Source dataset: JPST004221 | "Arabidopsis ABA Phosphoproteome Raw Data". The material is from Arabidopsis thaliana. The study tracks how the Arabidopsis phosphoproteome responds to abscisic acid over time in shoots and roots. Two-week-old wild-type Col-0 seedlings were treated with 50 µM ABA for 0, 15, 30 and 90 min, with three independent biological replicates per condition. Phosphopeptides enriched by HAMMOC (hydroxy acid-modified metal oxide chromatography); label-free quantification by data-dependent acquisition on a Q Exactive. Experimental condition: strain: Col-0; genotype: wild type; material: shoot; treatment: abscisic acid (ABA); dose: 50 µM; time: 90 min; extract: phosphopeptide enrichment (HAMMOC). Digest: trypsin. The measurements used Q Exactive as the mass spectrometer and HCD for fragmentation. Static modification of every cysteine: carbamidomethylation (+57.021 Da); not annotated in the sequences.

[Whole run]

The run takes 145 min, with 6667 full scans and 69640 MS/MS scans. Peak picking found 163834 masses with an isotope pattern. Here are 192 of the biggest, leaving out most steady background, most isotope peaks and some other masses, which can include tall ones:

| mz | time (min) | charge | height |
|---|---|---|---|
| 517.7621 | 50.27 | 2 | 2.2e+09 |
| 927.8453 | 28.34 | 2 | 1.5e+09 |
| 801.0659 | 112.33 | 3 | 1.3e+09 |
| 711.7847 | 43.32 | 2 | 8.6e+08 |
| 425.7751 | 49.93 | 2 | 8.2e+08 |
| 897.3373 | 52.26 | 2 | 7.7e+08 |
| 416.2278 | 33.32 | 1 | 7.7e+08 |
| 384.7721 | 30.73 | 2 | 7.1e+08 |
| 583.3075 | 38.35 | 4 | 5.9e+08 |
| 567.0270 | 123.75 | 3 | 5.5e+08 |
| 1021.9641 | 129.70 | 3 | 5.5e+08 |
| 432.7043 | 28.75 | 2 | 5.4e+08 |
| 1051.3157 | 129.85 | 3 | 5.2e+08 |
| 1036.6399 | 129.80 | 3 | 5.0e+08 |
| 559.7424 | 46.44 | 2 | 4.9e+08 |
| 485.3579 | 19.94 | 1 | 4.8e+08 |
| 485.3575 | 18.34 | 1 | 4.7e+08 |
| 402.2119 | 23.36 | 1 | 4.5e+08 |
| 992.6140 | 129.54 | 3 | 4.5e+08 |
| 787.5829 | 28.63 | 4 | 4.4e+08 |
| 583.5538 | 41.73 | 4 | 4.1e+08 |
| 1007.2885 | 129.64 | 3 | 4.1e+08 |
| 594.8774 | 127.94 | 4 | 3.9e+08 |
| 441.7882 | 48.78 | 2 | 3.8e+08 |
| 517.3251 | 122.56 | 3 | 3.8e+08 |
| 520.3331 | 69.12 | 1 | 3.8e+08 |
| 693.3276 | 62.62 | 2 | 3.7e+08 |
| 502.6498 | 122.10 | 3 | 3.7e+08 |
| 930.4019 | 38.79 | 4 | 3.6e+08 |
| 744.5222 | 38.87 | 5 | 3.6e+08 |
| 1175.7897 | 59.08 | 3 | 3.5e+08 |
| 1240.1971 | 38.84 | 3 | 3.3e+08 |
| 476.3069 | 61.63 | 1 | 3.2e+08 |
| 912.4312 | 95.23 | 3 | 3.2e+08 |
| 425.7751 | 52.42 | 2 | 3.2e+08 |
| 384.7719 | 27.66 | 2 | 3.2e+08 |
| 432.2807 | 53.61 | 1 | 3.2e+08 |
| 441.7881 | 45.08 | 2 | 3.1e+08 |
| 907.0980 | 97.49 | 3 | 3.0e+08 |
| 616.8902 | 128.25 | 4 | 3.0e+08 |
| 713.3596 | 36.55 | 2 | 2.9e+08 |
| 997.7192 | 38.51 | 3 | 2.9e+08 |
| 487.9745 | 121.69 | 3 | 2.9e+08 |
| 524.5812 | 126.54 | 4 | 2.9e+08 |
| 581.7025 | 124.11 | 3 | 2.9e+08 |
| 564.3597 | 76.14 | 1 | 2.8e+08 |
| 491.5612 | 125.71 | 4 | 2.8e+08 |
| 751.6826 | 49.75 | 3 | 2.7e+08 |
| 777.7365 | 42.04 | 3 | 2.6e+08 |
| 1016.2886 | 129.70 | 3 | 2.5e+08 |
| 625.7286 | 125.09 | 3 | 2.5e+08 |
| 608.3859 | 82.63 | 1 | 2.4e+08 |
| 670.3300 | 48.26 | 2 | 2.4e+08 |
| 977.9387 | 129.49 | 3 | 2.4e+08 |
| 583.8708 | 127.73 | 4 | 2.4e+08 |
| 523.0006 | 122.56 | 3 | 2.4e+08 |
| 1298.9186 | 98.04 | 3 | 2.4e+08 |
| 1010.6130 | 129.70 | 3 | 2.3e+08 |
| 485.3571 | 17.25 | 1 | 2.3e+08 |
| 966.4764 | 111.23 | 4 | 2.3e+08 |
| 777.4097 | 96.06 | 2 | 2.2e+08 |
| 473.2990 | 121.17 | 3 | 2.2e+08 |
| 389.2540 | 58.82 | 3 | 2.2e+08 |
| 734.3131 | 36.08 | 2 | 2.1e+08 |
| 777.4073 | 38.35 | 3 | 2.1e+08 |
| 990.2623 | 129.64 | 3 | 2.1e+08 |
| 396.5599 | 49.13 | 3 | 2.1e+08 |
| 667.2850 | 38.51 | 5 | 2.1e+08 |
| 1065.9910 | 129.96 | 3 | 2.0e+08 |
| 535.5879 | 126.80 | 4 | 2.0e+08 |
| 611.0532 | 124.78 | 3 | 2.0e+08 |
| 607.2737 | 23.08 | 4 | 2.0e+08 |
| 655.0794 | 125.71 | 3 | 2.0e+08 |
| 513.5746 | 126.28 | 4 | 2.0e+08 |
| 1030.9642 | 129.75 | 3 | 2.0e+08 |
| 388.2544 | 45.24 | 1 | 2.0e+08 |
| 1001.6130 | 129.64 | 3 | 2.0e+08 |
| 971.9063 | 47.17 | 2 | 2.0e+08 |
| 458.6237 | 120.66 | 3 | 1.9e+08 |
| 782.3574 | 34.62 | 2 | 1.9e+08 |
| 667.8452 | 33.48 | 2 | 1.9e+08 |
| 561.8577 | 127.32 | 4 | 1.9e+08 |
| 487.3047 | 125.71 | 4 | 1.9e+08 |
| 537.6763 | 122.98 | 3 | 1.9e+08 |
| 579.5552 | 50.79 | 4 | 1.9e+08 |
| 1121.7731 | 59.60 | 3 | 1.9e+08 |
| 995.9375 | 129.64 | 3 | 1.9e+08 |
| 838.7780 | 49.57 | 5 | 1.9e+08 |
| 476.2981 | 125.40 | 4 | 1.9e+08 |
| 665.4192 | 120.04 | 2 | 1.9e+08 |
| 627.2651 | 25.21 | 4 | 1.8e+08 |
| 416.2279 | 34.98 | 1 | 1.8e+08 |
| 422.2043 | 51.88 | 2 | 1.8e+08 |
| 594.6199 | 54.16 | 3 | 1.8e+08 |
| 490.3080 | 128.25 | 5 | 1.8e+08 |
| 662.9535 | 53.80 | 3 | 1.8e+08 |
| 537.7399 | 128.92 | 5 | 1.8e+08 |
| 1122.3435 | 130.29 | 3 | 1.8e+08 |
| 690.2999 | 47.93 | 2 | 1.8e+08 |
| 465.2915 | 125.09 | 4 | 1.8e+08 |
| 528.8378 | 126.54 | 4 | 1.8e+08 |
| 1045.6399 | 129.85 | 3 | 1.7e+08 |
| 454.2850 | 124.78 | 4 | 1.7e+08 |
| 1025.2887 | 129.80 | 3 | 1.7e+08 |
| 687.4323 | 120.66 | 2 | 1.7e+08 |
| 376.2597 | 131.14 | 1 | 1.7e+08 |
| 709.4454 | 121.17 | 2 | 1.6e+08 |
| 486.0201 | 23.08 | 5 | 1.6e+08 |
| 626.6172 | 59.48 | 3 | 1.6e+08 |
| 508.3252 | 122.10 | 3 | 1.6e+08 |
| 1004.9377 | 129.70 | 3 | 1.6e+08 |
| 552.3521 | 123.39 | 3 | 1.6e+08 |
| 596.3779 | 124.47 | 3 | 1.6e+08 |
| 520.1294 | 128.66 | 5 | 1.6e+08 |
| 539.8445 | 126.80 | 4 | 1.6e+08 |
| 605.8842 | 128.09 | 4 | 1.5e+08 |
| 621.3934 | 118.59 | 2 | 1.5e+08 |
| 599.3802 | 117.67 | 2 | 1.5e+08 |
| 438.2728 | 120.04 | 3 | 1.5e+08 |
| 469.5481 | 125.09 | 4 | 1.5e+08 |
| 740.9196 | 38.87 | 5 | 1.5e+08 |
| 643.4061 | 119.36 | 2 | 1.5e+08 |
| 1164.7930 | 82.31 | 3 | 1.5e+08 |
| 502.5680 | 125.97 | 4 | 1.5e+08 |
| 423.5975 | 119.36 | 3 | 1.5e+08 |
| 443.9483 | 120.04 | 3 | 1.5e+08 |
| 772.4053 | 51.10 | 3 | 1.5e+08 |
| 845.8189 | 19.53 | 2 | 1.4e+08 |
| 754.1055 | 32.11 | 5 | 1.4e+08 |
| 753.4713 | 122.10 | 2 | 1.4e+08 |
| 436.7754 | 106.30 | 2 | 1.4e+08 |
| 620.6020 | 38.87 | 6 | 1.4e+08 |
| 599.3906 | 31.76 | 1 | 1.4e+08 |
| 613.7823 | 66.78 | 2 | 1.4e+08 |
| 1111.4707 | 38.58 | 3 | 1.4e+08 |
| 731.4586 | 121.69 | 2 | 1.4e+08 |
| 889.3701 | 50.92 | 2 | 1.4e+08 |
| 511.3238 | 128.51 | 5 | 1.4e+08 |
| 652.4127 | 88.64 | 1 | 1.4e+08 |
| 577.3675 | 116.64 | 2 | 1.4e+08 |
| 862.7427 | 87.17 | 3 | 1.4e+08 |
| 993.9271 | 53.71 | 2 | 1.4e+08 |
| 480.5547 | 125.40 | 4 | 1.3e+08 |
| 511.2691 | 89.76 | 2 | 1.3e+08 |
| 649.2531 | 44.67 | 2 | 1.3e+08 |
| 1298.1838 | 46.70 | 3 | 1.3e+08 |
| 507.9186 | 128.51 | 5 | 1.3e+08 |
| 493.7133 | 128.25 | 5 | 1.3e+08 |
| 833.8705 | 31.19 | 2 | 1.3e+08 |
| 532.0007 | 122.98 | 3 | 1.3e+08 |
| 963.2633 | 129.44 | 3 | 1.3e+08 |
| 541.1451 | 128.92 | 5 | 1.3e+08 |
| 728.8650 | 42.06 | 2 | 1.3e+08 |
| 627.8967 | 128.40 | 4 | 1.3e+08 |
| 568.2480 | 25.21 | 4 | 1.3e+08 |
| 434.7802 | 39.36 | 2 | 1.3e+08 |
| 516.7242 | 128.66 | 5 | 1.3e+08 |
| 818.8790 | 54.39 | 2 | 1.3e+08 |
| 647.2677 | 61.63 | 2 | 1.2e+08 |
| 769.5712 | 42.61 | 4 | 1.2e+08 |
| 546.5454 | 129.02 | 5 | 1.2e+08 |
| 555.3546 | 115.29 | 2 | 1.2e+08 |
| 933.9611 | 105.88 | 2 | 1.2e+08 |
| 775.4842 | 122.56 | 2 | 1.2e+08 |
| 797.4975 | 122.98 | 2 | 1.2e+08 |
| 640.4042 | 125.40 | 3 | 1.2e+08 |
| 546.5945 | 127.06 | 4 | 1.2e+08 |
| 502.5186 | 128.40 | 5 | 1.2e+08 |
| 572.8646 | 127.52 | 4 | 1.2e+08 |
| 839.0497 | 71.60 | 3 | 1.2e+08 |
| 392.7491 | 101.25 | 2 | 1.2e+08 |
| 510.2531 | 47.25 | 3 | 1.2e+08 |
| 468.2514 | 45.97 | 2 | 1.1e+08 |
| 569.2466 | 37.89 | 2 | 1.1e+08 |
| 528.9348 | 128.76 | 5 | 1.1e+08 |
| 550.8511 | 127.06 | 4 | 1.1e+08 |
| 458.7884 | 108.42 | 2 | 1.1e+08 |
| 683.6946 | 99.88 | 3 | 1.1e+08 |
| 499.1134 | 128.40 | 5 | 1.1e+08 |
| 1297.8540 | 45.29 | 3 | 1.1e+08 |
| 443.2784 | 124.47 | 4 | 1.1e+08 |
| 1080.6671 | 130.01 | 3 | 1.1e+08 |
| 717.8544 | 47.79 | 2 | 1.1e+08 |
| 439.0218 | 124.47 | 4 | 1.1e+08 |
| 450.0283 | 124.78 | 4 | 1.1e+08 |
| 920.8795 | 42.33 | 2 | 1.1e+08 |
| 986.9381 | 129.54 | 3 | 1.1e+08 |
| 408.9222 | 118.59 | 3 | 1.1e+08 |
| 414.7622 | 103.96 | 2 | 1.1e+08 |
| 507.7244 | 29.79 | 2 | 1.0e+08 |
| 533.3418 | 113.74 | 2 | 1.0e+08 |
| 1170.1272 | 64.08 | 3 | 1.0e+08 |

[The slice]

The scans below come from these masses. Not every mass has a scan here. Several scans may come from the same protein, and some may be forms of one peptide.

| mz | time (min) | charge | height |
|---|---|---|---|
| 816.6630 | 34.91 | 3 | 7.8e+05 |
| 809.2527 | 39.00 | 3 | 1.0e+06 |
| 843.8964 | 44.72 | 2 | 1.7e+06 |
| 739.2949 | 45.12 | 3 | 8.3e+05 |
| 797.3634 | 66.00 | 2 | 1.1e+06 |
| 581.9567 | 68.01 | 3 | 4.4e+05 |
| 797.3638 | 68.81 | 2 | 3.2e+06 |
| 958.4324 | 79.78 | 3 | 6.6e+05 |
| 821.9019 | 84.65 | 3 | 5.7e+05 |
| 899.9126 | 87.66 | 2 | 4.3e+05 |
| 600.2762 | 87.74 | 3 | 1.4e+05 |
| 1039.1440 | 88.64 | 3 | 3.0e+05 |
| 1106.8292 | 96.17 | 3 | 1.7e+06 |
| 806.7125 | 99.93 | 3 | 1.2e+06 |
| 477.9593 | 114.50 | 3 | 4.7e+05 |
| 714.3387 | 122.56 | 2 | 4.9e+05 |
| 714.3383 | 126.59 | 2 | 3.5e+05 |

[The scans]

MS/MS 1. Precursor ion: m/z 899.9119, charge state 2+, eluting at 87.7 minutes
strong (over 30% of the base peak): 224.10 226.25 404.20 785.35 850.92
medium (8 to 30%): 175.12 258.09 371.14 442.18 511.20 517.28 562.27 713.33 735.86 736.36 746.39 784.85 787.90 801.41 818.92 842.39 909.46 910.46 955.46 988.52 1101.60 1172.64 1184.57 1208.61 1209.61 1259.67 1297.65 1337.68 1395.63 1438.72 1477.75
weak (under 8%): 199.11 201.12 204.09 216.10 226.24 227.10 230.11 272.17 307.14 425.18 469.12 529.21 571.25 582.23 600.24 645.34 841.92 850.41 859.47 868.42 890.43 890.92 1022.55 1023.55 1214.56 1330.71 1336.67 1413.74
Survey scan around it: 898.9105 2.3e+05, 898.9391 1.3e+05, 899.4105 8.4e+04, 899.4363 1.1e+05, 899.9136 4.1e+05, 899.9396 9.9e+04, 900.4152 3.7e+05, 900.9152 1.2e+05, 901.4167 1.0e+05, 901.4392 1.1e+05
Ion assignments: y2 +CK 307.14, y3 +P 404.20, y4 +I 517.28, y5 +Q 645.34, y6 +T 746.39, y7 +I 859.47, y8 +E 988.52, y9 +L 1101.60, y10 +A 1172.64, y11 +S 1259.67, y12 +A 1330.71, y13 +M[Oxidation] 1477.75, y14++ +P 787.90, b4 469.12, b13 1395.63, y13-CH4SO 1413.74, b3-H3PO4 224.10, b4-H3PO4 371.14, b5-H3PO4 442.18, b6-H3PO4 529.21, b7-H3PO4 600.24, b8-H3PO4 713.33, b10-H3PO4 955.46, b12-H3PO4 1184.57, b13-H3PO4 1297.65, parent-H3PO4++ 850.92, internal TQ 230.11, internal PC 258.09
Peptide matches: {"S[Phospho]GPM[Oxidation]ASALEITQIPCK": "very strong, 99%"}

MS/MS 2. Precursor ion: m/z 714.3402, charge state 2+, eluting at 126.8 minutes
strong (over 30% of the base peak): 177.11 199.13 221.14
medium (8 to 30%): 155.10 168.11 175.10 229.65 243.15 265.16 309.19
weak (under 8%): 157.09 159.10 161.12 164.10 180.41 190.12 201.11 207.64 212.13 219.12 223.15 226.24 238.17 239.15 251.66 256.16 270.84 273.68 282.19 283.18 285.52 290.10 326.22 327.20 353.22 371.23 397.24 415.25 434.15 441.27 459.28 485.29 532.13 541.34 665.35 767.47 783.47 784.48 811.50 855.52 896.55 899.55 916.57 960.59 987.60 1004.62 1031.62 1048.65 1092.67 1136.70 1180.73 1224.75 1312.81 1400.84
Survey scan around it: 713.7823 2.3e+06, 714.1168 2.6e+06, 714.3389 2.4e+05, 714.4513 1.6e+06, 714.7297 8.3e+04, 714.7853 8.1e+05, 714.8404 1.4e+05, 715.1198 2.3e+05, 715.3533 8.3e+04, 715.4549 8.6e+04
Ion assignments: y5 532.13, b5 541.34, b7 +EL 783.47, b8 +L 896.55, y3-H2O 290.10, y5-H3PO4 434.15, parent-H3PO4++ 665.35
Peptide matches: {"KAELVELLGS[Phospho]DSS": "weak, 50%", "KAELVELLGSDS[Phospho]S": "very weak, 35%"}

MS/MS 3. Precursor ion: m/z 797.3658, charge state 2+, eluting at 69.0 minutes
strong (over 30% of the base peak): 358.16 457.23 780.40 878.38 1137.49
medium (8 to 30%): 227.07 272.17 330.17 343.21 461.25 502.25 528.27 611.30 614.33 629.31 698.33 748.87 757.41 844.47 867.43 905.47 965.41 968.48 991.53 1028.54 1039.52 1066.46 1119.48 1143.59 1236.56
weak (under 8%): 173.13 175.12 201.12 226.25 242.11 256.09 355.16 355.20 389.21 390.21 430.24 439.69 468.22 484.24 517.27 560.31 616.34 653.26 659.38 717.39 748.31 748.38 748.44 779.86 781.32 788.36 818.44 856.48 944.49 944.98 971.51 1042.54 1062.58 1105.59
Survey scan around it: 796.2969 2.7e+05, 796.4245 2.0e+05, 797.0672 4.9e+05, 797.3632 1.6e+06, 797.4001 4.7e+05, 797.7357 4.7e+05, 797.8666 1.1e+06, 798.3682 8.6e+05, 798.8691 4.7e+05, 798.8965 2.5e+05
Ion assignments: y1 +R 175.12, y2 +P 272.17, y3 +A 343.21, y4 +S 430.24, y5 +S 517.27, y6 +P 614.33, y7 +S[Phospho] 781.32, y8 +P 878.38, y8++ 439.69, y9 +S 965.41, y10 +T 1066.46, y11 +A 1137.49, y12 +V 1236.56, b3 +[Acetyl]-SDL 358.16, b4 +V 457.23, b5 +A 528.27, b6 +T 629.31, y8-H3PO4 780.40, y9-H3PO4 867.43, y10-H3PO4 968.48, y11-H3PO4 1039.52, y11-H2O 1119.48, b2-H2O 227.07, b6-H2O 611.30, b7-H2O 698.33, a3 330.17, parent-H3PO4++ 748.38, parent-H2O++ 788.36
Peptide matches: {"[Acetyl]-SDLVATSPS[Phospho]PSSAPR": "very strong, 99%"}

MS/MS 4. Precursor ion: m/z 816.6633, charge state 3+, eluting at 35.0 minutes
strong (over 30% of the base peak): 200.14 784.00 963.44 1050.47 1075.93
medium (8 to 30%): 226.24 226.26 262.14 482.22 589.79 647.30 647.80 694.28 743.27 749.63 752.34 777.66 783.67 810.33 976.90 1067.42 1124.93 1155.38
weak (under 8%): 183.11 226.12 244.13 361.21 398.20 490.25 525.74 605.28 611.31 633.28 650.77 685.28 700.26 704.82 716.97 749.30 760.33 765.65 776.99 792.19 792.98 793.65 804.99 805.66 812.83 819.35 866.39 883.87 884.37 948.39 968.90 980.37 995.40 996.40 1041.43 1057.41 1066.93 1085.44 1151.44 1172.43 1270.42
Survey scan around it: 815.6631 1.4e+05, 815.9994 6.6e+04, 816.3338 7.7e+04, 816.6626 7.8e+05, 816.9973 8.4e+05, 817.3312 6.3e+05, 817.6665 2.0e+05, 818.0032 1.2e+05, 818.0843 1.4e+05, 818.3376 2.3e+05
Ion assignments: y2 +DK 262.14, y3 +V 361.21, y4 +E 490.25, y5 +D 605.28, y6 +F 752.34, y7 +N 866.39, y8 +P 963.44, y8++ 482.22, y9 +S 1050.47, y9++ 525.74, y10++ +K 589.79, y11++ +D 647.30, y12++ +D 704.82, y14++ +ND 819.35, y15++ +E 883.87, y16++ +E 948.39, y17++ +G 976.90, y18++ +E 1041.43, y19++ +S[Phospho] 1124.93, y20+++ +K 792.98, b2 +AK 200.14, b10 1155.38, b11 +D 1270.42, b13++ +KS 743.27, b20++ 1151.44, y2-H2O 244.13, y19-H3PO4++ 1075.93, b2-NH3 183.11, b4-H3PO4 398.20, b10-H3PO4 1057.41, b11-H3PO4 1172.43, b12-H3PO4++ 650.77, b13-H3PO4++ 694.28, b18-H3PO4++ 995.40, parent-H3PO4+++ 784.00, y11++ iso1 647.80, y15++ iso1 884.37
Peptide matches: {"AKS[Phospho]EGEENDDDKSPNFDEVDK": "very strong, 99%"}

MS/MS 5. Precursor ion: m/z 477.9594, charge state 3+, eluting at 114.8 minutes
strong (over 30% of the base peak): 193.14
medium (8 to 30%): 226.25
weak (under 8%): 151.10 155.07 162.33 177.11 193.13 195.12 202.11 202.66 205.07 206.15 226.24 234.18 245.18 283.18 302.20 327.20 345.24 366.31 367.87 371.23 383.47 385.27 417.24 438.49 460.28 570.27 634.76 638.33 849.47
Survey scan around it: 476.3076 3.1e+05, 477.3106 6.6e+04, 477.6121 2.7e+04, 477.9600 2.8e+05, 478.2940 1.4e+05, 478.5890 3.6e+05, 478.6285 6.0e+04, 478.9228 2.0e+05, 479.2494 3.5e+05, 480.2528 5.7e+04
Ion assignments: none
Peptide matches: not identified

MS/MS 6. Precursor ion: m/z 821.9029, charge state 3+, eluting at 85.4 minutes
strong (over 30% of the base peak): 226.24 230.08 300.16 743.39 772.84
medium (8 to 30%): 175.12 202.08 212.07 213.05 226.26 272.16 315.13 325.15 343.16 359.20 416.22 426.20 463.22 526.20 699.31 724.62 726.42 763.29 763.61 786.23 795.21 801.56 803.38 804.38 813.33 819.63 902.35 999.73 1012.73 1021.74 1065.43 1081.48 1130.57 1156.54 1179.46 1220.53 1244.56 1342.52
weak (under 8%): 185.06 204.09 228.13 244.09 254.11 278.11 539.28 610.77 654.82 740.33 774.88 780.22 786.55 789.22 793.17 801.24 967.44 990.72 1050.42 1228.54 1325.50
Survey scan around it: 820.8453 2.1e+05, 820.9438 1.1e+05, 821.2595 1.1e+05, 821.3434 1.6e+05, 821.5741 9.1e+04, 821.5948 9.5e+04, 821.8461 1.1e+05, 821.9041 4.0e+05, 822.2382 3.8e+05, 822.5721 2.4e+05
Ion assignments: none
Peptide matches: no confident match

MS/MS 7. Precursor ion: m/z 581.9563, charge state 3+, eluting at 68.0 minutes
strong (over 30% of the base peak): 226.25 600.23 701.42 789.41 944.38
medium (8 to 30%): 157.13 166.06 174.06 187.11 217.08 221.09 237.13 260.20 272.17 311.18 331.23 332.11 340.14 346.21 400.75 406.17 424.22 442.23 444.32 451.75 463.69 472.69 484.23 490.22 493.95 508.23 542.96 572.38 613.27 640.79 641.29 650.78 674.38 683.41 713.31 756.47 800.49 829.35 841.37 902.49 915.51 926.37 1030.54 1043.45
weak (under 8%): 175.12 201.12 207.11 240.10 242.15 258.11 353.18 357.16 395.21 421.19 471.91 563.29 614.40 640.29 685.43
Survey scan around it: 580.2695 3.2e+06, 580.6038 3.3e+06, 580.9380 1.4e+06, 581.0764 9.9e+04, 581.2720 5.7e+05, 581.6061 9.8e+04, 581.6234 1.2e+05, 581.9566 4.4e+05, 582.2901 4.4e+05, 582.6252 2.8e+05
Ion assignments: y2 +IK 260.20, y3 +A 331.23, y4 +I 444.32, y5 +Q 572.38, y6 +E 701.42, y7 +V 800.49, y7++ 400.75, y8 +D 915.51, y9 +D 1030.54, b2 +VH 237.13, b4 +GW[Trp->Kynurenin] 484.23, b5 +E 613.27, b7 +TD 829.35, b8 +D 944.38, b8++ 472.69, b9 +V 1043.45, b11++ +EQ 650.78, y6-H2O 683.41, b7-H2O++ 406.17, b8-H2O 926.37, b8-H2O++ 463.69, internal TD 217.08, internal EQ-H2O 240.10, internal QI 242.15, internal EQ 258.11, internal TDD 332.11, internal EQIA 442.23
Peptide matches: {"VHGW[Trp->Kynurenin]ETDDVEQIAIK": "strong, 85%"}

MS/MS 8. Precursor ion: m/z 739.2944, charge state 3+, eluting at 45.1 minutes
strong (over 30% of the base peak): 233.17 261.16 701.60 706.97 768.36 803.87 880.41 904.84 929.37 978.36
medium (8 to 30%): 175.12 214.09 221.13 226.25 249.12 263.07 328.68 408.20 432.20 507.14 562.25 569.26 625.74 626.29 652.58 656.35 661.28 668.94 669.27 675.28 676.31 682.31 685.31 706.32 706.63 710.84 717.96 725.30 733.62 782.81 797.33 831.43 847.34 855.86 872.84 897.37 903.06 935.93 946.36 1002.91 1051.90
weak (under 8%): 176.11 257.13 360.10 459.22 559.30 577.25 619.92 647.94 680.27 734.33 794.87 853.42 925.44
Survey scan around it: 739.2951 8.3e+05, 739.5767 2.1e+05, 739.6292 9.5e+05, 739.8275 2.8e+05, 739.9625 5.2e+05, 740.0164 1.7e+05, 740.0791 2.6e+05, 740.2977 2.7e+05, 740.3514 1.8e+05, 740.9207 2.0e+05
Ion assignments: y6 682.31, y7 +D 797.33, y8 +K 925.44, y12++ 725.30, y13++ +D 782.81, y15++ +DE 904.84, y16++ +M[Oxidation] 978.36, y16+++ 652.58, y17++ +F 1051.90, y17+++ 701.60, b2 +LF 261.16, b3 +M[Oxidation] 408.20, y10-H3PO4++ 562.25, y12-H3PO4++ 676.31, y15-H3PO4++ 855.86, y15-CH4SO++ 872.84, y16-H3PO4++ 929.37, y16-CH4SO++ 946.36, y17-H3PO4++ 1002.91, a2 233.17, parent-H3PO4+++ 706.63, parent-CH4SO+++ 717.96, parent-NH3+++ 733.62, internal M[Oxidation]D 263.07, internal DED 360.10, internal M[Oxidation]DED 507.14, parent-H3PO4+++ iso1 706.97
Peptide matches: {"LFM[Oxidation]DEDVET[Phospho]DKDEASTM[Oxidation]K": "very strong, 98%"}

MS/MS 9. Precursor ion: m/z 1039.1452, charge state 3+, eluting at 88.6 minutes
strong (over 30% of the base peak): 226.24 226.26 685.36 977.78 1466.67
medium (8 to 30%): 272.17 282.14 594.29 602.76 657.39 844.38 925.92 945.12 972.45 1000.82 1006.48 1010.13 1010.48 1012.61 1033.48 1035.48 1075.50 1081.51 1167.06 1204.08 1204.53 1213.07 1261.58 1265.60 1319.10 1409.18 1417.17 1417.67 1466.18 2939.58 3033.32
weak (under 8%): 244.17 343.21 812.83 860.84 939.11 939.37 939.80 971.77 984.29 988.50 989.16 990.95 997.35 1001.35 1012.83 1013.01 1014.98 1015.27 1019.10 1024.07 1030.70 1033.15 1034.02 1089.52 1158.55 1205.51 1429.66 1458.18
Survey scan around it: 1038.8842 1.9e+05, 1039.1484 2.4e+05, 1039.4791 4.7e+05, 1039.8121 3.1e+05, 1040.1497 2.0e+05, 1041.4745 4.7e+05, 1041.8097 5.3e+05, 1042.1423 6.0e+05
Ion assignments: y6 685.36, y10 1204.53, y10++ 602.76, y14++ 844.38, y15++ +Y 925.92, y22++ 1261.58, y26++ 1466.18, y26+++ 977.78, y27+++ +P 1010.13, b3 +SPP 282.14, b6 +PTN 594.29, b13 1265.60, y26-H3PO4++ 1417.17, b22-H3PO4++ 1167.06, parent-H3PO4+++ 1006.48, parent-H2O+++ 1033.15, parent-NH3+++ 1033.48, y26-H3PO4++ iso1 1417.67
Peptide matches: {"SPPPTNPATSSLDYPSWIHQSS[Phospho]PPQTSR": "moderate, 65%", "SPPPTNPATSSLDYPSWIHQS[Phospho]SPPQTSR": "very weak, 20%"}

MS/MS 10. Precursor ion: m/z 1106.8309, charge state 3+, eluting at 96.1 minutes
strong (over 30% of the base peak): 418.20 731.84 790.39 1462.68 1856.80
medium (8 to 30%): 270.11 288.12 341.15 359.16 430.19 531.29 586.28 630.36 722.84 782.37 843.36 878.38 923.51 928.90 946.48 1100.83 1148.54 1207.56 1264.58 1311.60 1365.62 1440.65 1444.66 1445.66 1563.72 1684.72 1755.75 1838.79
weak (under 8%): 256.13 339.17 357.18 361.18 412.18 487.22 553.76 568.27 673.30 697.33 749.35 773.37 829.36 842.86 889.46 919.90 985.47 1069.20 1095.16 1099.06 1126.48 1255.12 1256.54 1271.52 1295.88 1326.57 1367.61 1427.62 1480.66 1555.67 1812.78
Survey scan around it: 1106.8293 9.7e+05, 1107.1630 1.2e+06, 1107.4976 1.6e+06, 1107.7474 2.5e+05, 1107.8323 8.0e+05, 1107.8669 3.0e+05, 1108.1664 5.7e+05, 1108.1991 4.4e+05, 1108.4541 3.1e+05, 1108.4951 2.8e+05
Ion assignments: y3 +GER 361.18, y4 +G 418.20, y5 +L 531.29, y6 +V 630.36, y7 +C 790.39, y8 +V 889.46, y9 +G 946.48, y10++ +C 553.76, y11 +T 1207.56, y12 +G 1264.58, y13 +T 1365.62, y14 +P 1462.68, y14++ 731.84, y15 +T 1563.72, y15++ 782.37, y27++ 1480.66, b3 +DAT 288.12, b4 +A 359.16, b5 +A 430.19, b6 +G 487.22, b7 +V 586.28, b8 +Y 749.35, b10 +VH 985.47, b11 +Y 1148.54, b12 +Y 1311.60, b13 +E 1440.65, b14 +D 1555.67, b15 +E 1684.72, b15++ 842.86, b16 +A 1755.75, b16++ 878.38, b17 +T 1856.80, b17++ 928.90, y7-NH3 773.37, y14-H2O 1444.66, y14-NH3 1445.66, y14-H2O++ 722.84, b3-H2O 270.11, b4-H2O 341.15, b5-H2O 412.18, b7-H2O 568.27, b17-H2O 1838.79, b17-H2O++ 919.90, parent-H2O+++ 1100.83, internal PTG 256.13, internal TPTG 357.18, b15++ iso1 843.36
Peptide matches: {"DATAAGVYVHYYEDEATPTGTCGVCVLGGER": "very strong, 99%"}

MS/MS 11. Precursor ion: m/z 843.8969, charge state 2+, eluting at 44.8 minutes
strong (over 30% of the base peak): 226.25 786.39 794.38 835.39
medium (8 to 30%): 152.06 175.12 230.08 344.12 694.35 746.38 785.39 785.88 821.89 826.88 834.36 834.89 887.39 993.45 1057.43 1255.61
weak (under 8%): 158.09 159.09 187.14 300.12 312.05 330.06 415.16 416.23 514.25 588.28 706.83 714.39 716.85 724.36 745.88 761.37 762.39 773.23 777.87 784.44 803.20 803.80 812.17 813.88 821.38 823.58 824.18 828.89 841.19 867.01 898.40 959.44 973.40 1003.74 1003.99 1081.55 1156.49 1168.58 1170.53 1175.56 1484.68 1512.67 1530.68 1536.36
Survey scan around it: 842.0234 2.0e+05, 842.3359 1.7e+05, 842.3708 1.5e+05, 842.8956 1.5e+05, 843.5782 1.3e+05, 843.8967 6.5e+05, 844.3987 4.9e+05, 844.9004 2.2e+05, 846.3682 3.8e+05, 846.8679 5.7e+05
Ion assignments: y1 +R 175.12, y6 694.35, y14++ 786.39, b2 +DN 230.08, b3 +N 344.12, b4 +A 415.16, b9 993.45, b14 1512.67, y1-NH3 158.09, y9-NH3 1081.55, y10-NH3 1168.58, y11-NH3 1255.61, y14-NH3++ 777.87, a14 1484.68, parent-H2O++ 834.89, parent-NH3++ 835.39
Peptide matches: {"DNNASSFTRPTSSFR": "strong, 90%"}

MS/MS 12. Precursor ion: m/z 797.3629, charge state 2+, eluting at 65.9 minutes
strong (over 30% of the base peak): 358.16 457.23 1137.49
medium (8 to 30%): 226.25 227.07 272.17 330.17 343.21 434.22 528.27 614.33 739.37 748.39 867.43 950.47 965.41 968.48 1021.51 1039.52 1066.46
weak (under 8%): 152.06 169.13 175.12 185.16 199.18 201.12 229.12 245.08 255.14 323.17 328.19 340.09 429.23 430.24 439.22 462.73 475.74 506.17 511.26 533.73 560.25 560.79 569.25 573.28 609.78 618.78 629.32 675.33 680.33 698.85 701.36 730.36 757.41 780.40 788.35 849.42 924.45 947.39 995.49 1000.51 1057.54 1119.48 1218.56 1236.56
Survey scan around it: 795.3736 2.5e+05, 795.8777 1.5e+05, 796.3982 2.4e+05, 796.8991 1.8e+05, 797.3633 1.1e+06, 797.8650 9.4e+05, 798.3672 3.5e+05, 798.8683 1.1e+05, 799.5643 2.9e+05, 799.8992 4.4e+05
Same precursor as scan 3, but 3 min earlier. A modification may sit on another residue here, which would move the fragments between the two sites. The peaks in common include scan 3's y2, y3, y4, y6, y9, y10, y11 and y12.
Ion assignments: y1 +R 175.12, y2 +P 272.17, y3 +A 343.21, y4 +S 430.24, y6 +PS 614.33, y7 +S 701.36, y9 +S[Phospho]P 965.41, y10 +T 1066.46, y10++ 533.73, y11 +A 1137.49, y11++ 569.25, y12 +V 1236.56, y12++ 618.78, b2 +[Acetyl]-SD 245.08, b3 +L 358.16, b4 +V 457.23, b5 +A 528.27, b6 +T 629.32, y2-NH3 255.14, y8-H2O 780.40, y9-H3PO4 867.43, y9-H2O 947.39, y9-H3PO4++ 434.22, y10-H3PO4 968.48, y11-H3PO4 1039.52, y11-H2O 1119.48, y11-H2O++ 560.25, y12-H2O 1218.56, y12-H2O++ 609.78, b2-H2O 227.07, b4-H2O 439.22, a3 330.17, a4 429.23, parent-H2O++ 788.35, internal DL-CO 201.12, internal DL 229.12, internal DLV 328.19, internal ATS[Phospho] 340.09
Peptide matches: {"[Acetyl]-SDLVATS[Phospho]PSPSSAPR": "strong, 95%"}

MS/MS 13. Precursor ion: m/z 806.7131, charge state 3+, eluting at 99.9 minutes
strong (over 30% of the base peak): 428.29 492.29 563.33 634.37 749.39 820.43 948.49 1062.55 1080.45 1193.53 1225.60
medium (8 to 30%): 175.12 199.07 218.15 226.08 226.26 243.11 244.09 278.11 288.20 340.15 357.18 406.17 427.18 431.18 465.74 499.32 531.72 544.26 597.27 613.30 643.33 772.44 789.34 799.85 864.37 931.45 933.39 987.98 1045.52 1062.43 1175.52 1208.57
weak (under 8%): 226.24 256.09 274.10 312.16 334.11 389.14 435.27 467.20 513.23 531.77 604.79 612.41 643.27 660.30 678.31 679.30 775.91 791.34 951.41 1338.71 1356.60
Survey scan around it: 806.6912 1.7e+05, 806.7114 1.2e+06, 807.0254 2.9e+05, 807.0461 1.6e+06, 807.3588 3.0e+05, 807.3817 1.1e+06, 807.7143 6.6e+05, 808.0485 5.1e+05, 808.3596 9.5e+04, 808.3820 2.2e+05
Ion assignments: y1 +R 175.12, y2 +I 288.20, y3 +F 435.27, y4 +G 492.29, y5 +A 563.33, y6 +A 634.37, y7 +D 749.39, y8 +A 820.43, y9 +Q 948.49, y10++ +N 531.77, y11 +Y 1225.60, y11++ 613.30, b2 +QD 244.09, b3 +I 357.18, b6 +SSF 678.31, b8 +EG 864.37, b9 +S 951.41, b10 +E 1080.45, b11 +I 1193.53, b12 +Y 1356.60, y9-H2O++ 465.74, y11-NH3 1208.57, y11-NH3++ 604.79, b2-H2O 226.08, b3-NH3 340.15, b4-NH3 427.18, b5-H2O 513.23, b6-H2O 660.30, b7-H2O 789.34, b9-H2O 933.39, b10-H2O 1062.43, b11-H2O 1175.52, internal NQ 243.11, internal EGS-H2O 256.09, internal EGS 274.10, internal YN 278.11, internal YNQ 406.17
Peptide matches: {"QDISSFEGSEIYNQADAAGFIR": "very strong, 99%"}

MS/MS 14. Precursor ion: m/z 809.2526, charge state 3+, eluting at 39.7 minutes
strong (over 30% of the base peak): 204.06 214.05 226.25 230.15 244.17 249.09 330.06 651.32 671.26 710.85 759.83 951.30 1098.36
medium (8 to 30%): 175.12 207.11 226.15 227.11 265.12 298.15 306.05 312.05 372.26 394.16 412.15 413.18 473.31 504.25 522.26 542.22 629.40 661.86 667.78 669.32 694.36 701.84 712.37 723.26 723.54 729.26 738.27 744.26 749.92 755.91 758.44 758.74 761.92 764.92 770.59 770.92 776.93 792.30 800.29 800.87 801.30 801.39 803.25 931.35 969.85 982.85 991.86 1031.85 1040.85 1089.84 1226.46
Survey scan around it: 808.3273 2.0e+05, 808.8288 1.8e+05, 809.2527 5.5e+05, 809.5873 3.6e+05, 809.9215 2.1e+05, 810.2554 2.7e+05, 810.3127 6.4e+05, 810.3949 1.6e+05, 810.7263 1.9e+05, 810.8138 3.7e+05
Ion assignments: none
Peptide matches: unidentified

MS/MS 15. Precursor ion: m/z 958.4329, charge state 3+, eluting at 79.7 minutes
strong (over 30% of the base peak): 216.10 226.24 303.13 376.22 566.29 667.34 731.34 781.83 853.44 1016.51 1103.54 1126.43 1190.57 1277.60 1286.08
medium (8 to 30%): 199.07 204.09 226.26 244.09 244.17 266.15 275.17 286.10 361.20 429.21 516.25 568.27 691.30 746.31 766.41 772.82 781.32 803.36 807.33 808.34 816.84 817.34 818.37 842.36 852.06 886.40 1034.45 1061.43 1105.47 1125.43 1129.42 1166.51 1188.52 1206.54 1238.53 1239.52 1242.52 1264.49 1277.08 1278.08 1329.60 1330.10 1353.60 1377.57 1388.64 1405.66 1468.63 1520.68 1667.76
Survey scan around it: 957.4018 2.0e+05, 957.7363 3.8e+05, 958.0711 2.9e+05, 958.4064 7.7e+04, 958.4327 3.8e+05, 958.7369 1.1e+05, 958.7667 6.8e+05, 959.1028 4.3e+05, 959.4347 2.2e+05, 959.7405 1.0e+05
Ion assignments: y2 +QK 275.17, y3 +T 376.22, y4 +W[Trp->Kynurenin] 566.29, y5 +T 667.34, y6 +V 766.41, y7 +S 853.44, y8 +Y 1016.51, y9 +S 1103.54, y10 +S 1190.57, y11 +S 1277.60, y12 +Q 1405.66, y13 +D 1520.68, y14 +F 1667.76, y23++ 1286.08, y24++ +S 1329.60, b2 +SQ 216.10, b3 +S 303.13, b6 +PPA 568.27, b7 +Y 731.34, b8 +S 818.37, b10 +SE 1034.45, b11 +A 1105.47, b12 +T 1206.54, b13 +F 1353.60, b14 +D 1468.63, y12-NH3 1388.64, y23-H2O++ 1277.08, b2-NH3 199.07, b3-NH3 286.10, b12-H2O 1188.52, internal DQ 244.09, internal PPA 266.15, internal PPAY 429.21, internal PPAYS 516.25, y24++ iso1 1330.10
Peptide matches: {"SQSPPAYSSEATFDQSSSYSVTW[Trp->Kynurenin]TQK": "strong, 90%"}

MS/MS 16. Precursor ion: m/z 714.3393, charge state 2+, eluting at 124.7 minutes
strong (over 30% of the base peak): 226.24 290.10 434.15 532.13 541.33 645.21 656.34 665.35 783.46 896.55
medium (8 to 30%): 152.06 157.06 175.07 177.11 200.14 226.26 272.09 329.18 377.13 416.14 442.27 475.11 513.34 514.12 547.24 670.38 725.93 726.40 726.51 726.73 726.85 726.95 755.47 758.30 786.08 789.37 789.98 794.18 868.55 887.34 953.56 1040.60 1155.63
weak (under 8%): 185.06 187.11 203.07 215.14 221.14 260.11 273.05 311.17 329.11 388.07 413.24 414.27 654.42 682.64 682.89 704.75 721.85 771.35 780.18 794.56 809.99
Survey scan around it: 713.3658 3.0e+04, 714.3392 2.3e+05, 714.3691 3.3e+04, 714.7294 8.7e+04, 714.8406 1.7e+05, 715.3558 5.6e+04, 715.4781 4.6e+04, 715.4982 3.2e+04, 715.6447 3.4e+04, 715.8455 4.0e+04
Ion assignments: y2 +S[Phospho]S 273.05, y3 +D 388.07, y4 +S 475.11, y5 +G 532.13, y6 +L 645.21, y7 +L 758.30, y8 +E 887.34, b2 +KA 200.14, b3 +E 329.18, b4 +L 442.27, b5 +V 541.33, b6 +E 670.38, b7 +L 783.46, b8 +L 896.55, b9 +G 953.56, b10 +S 1040.60, b11 +D 1155.63, y2-H3PO4 175.07, y3-H3PO4 290.10, y4-H3PO4 377.13, y5-H3PO4 434.15, y5-H2O 514.12, y6-H3PO4 547.24, y8-H3PO4 789.37, b3-H2O 311.17, a4 414.27, a7 755.47, a8 868.55, parent-H3PO4++ 665.35, internal SD-H2O 185.06, internal SD 203.07, internal AELV 413.24
Peptide matches: {"KAELVELLGSDS[Phospho]S": "moderate, 70%", "KAELVELLGSDSS[Phospho]": "very weak, 30%"}

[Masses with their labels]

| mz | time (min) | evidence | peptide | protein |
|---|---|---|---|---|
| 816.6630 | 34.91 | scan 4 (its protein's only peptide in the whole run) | AKS[Phospho]EGEENDDDKSPNFDEVDK | At3g25440 (rests on one peptide) |
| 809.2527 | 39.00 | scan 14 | unlabelled | - |
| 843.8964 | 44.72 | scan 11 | DNNASSFTRPTSSFR | RHON1 |
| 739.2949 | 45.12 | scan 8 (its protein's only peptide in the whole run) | LFM[Oxidation]DEDVET[Phospho]DKDEASTM[Oxidation]K | PTAC5 (rests on one peptide) |
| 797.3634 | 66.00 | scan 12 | [Acetyl]-SDLVATS[Phospho]PSPSSAPR | Conserved oligomeric Golgi complex subunit 2 (A0A7G2F0N3) |
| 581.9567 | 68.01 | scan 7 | VHGW[Trp->Kynurenin]ETDDVEQIAIK | ADK1 |
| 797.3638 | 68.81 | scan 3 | [Acetyl]-SDLVATSPS[Phospho]PSSAPR | Conserved oligomeric Golgi complex subunit 2 (A0A7G2F0N3) |
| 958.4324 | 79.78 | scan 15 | SQSPPAYSSEATFDQSSSYSVTW[Trp->Kynurenin]TQK | RHON1 |
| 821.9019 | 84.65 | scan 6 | unlabelled | - |
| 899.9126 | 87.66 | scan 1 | S[Phospho]GPM[Oxidation]ASALEITQIPCK | SPL1 |
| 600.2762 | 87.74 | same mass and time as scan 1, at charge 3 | S[Phospho]GPM[Oxidation]ASALEITQIPCK | SPL1 |
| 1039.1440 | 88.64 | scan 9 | SPPPTNPATSSLDYPSWIHQSS[Phospho]PPQTSR (site uncertain) | SPL1 |
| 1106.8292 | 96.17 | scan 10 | DATAAGVYVHYYEDEATPTGTCGVCVLGGER | ADK1 |
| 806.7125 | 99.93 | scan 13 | QDISSFEGSEIYNQADAAGFIR | Conserved oligomeric Golgi complex subunit 2 (A0A7G2F0N3) |
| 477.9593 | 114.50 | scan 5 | unlabelled | - |
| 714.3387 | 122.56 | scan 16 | KAELVELLGSDS[Phospho]S (site uncertain) | RHON1 |
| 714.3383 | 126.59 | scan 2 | KAELVELLGS[Phospho]DSS (site uncertain) | RHON1 |

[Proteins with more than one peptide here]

- Scans 1 and 9: 2 peptides of Squamosa promoter-binding-like protein 1 (SPL1, Q9SMX9). These scans cover residues 313-340 and 805-820 of its 881 residues.
- Scans 2, 11, 15 and 16: 3 peptides of Rho-N domain-containing protein 1, chloroplastic (RHON1, Q94K75). These scans cover residues 220-234, 242-267 and 389-401 of its 401 residues.
- Scans 3, 12 and 13: 2 peptides of Conserved oligomeric Golgi complex subunit 2 (AT9943_LOCUS16582, A0A7G2F0N3). These scans cover residues 2-16 and 1187-1208 of its 1224 residues.
- Scans 7 and 10: 2 peptides of Adenosine kinase 1 (ADK1, Q9SF85). These scans cover residues 102-132 and 232-246 of its 344 residues.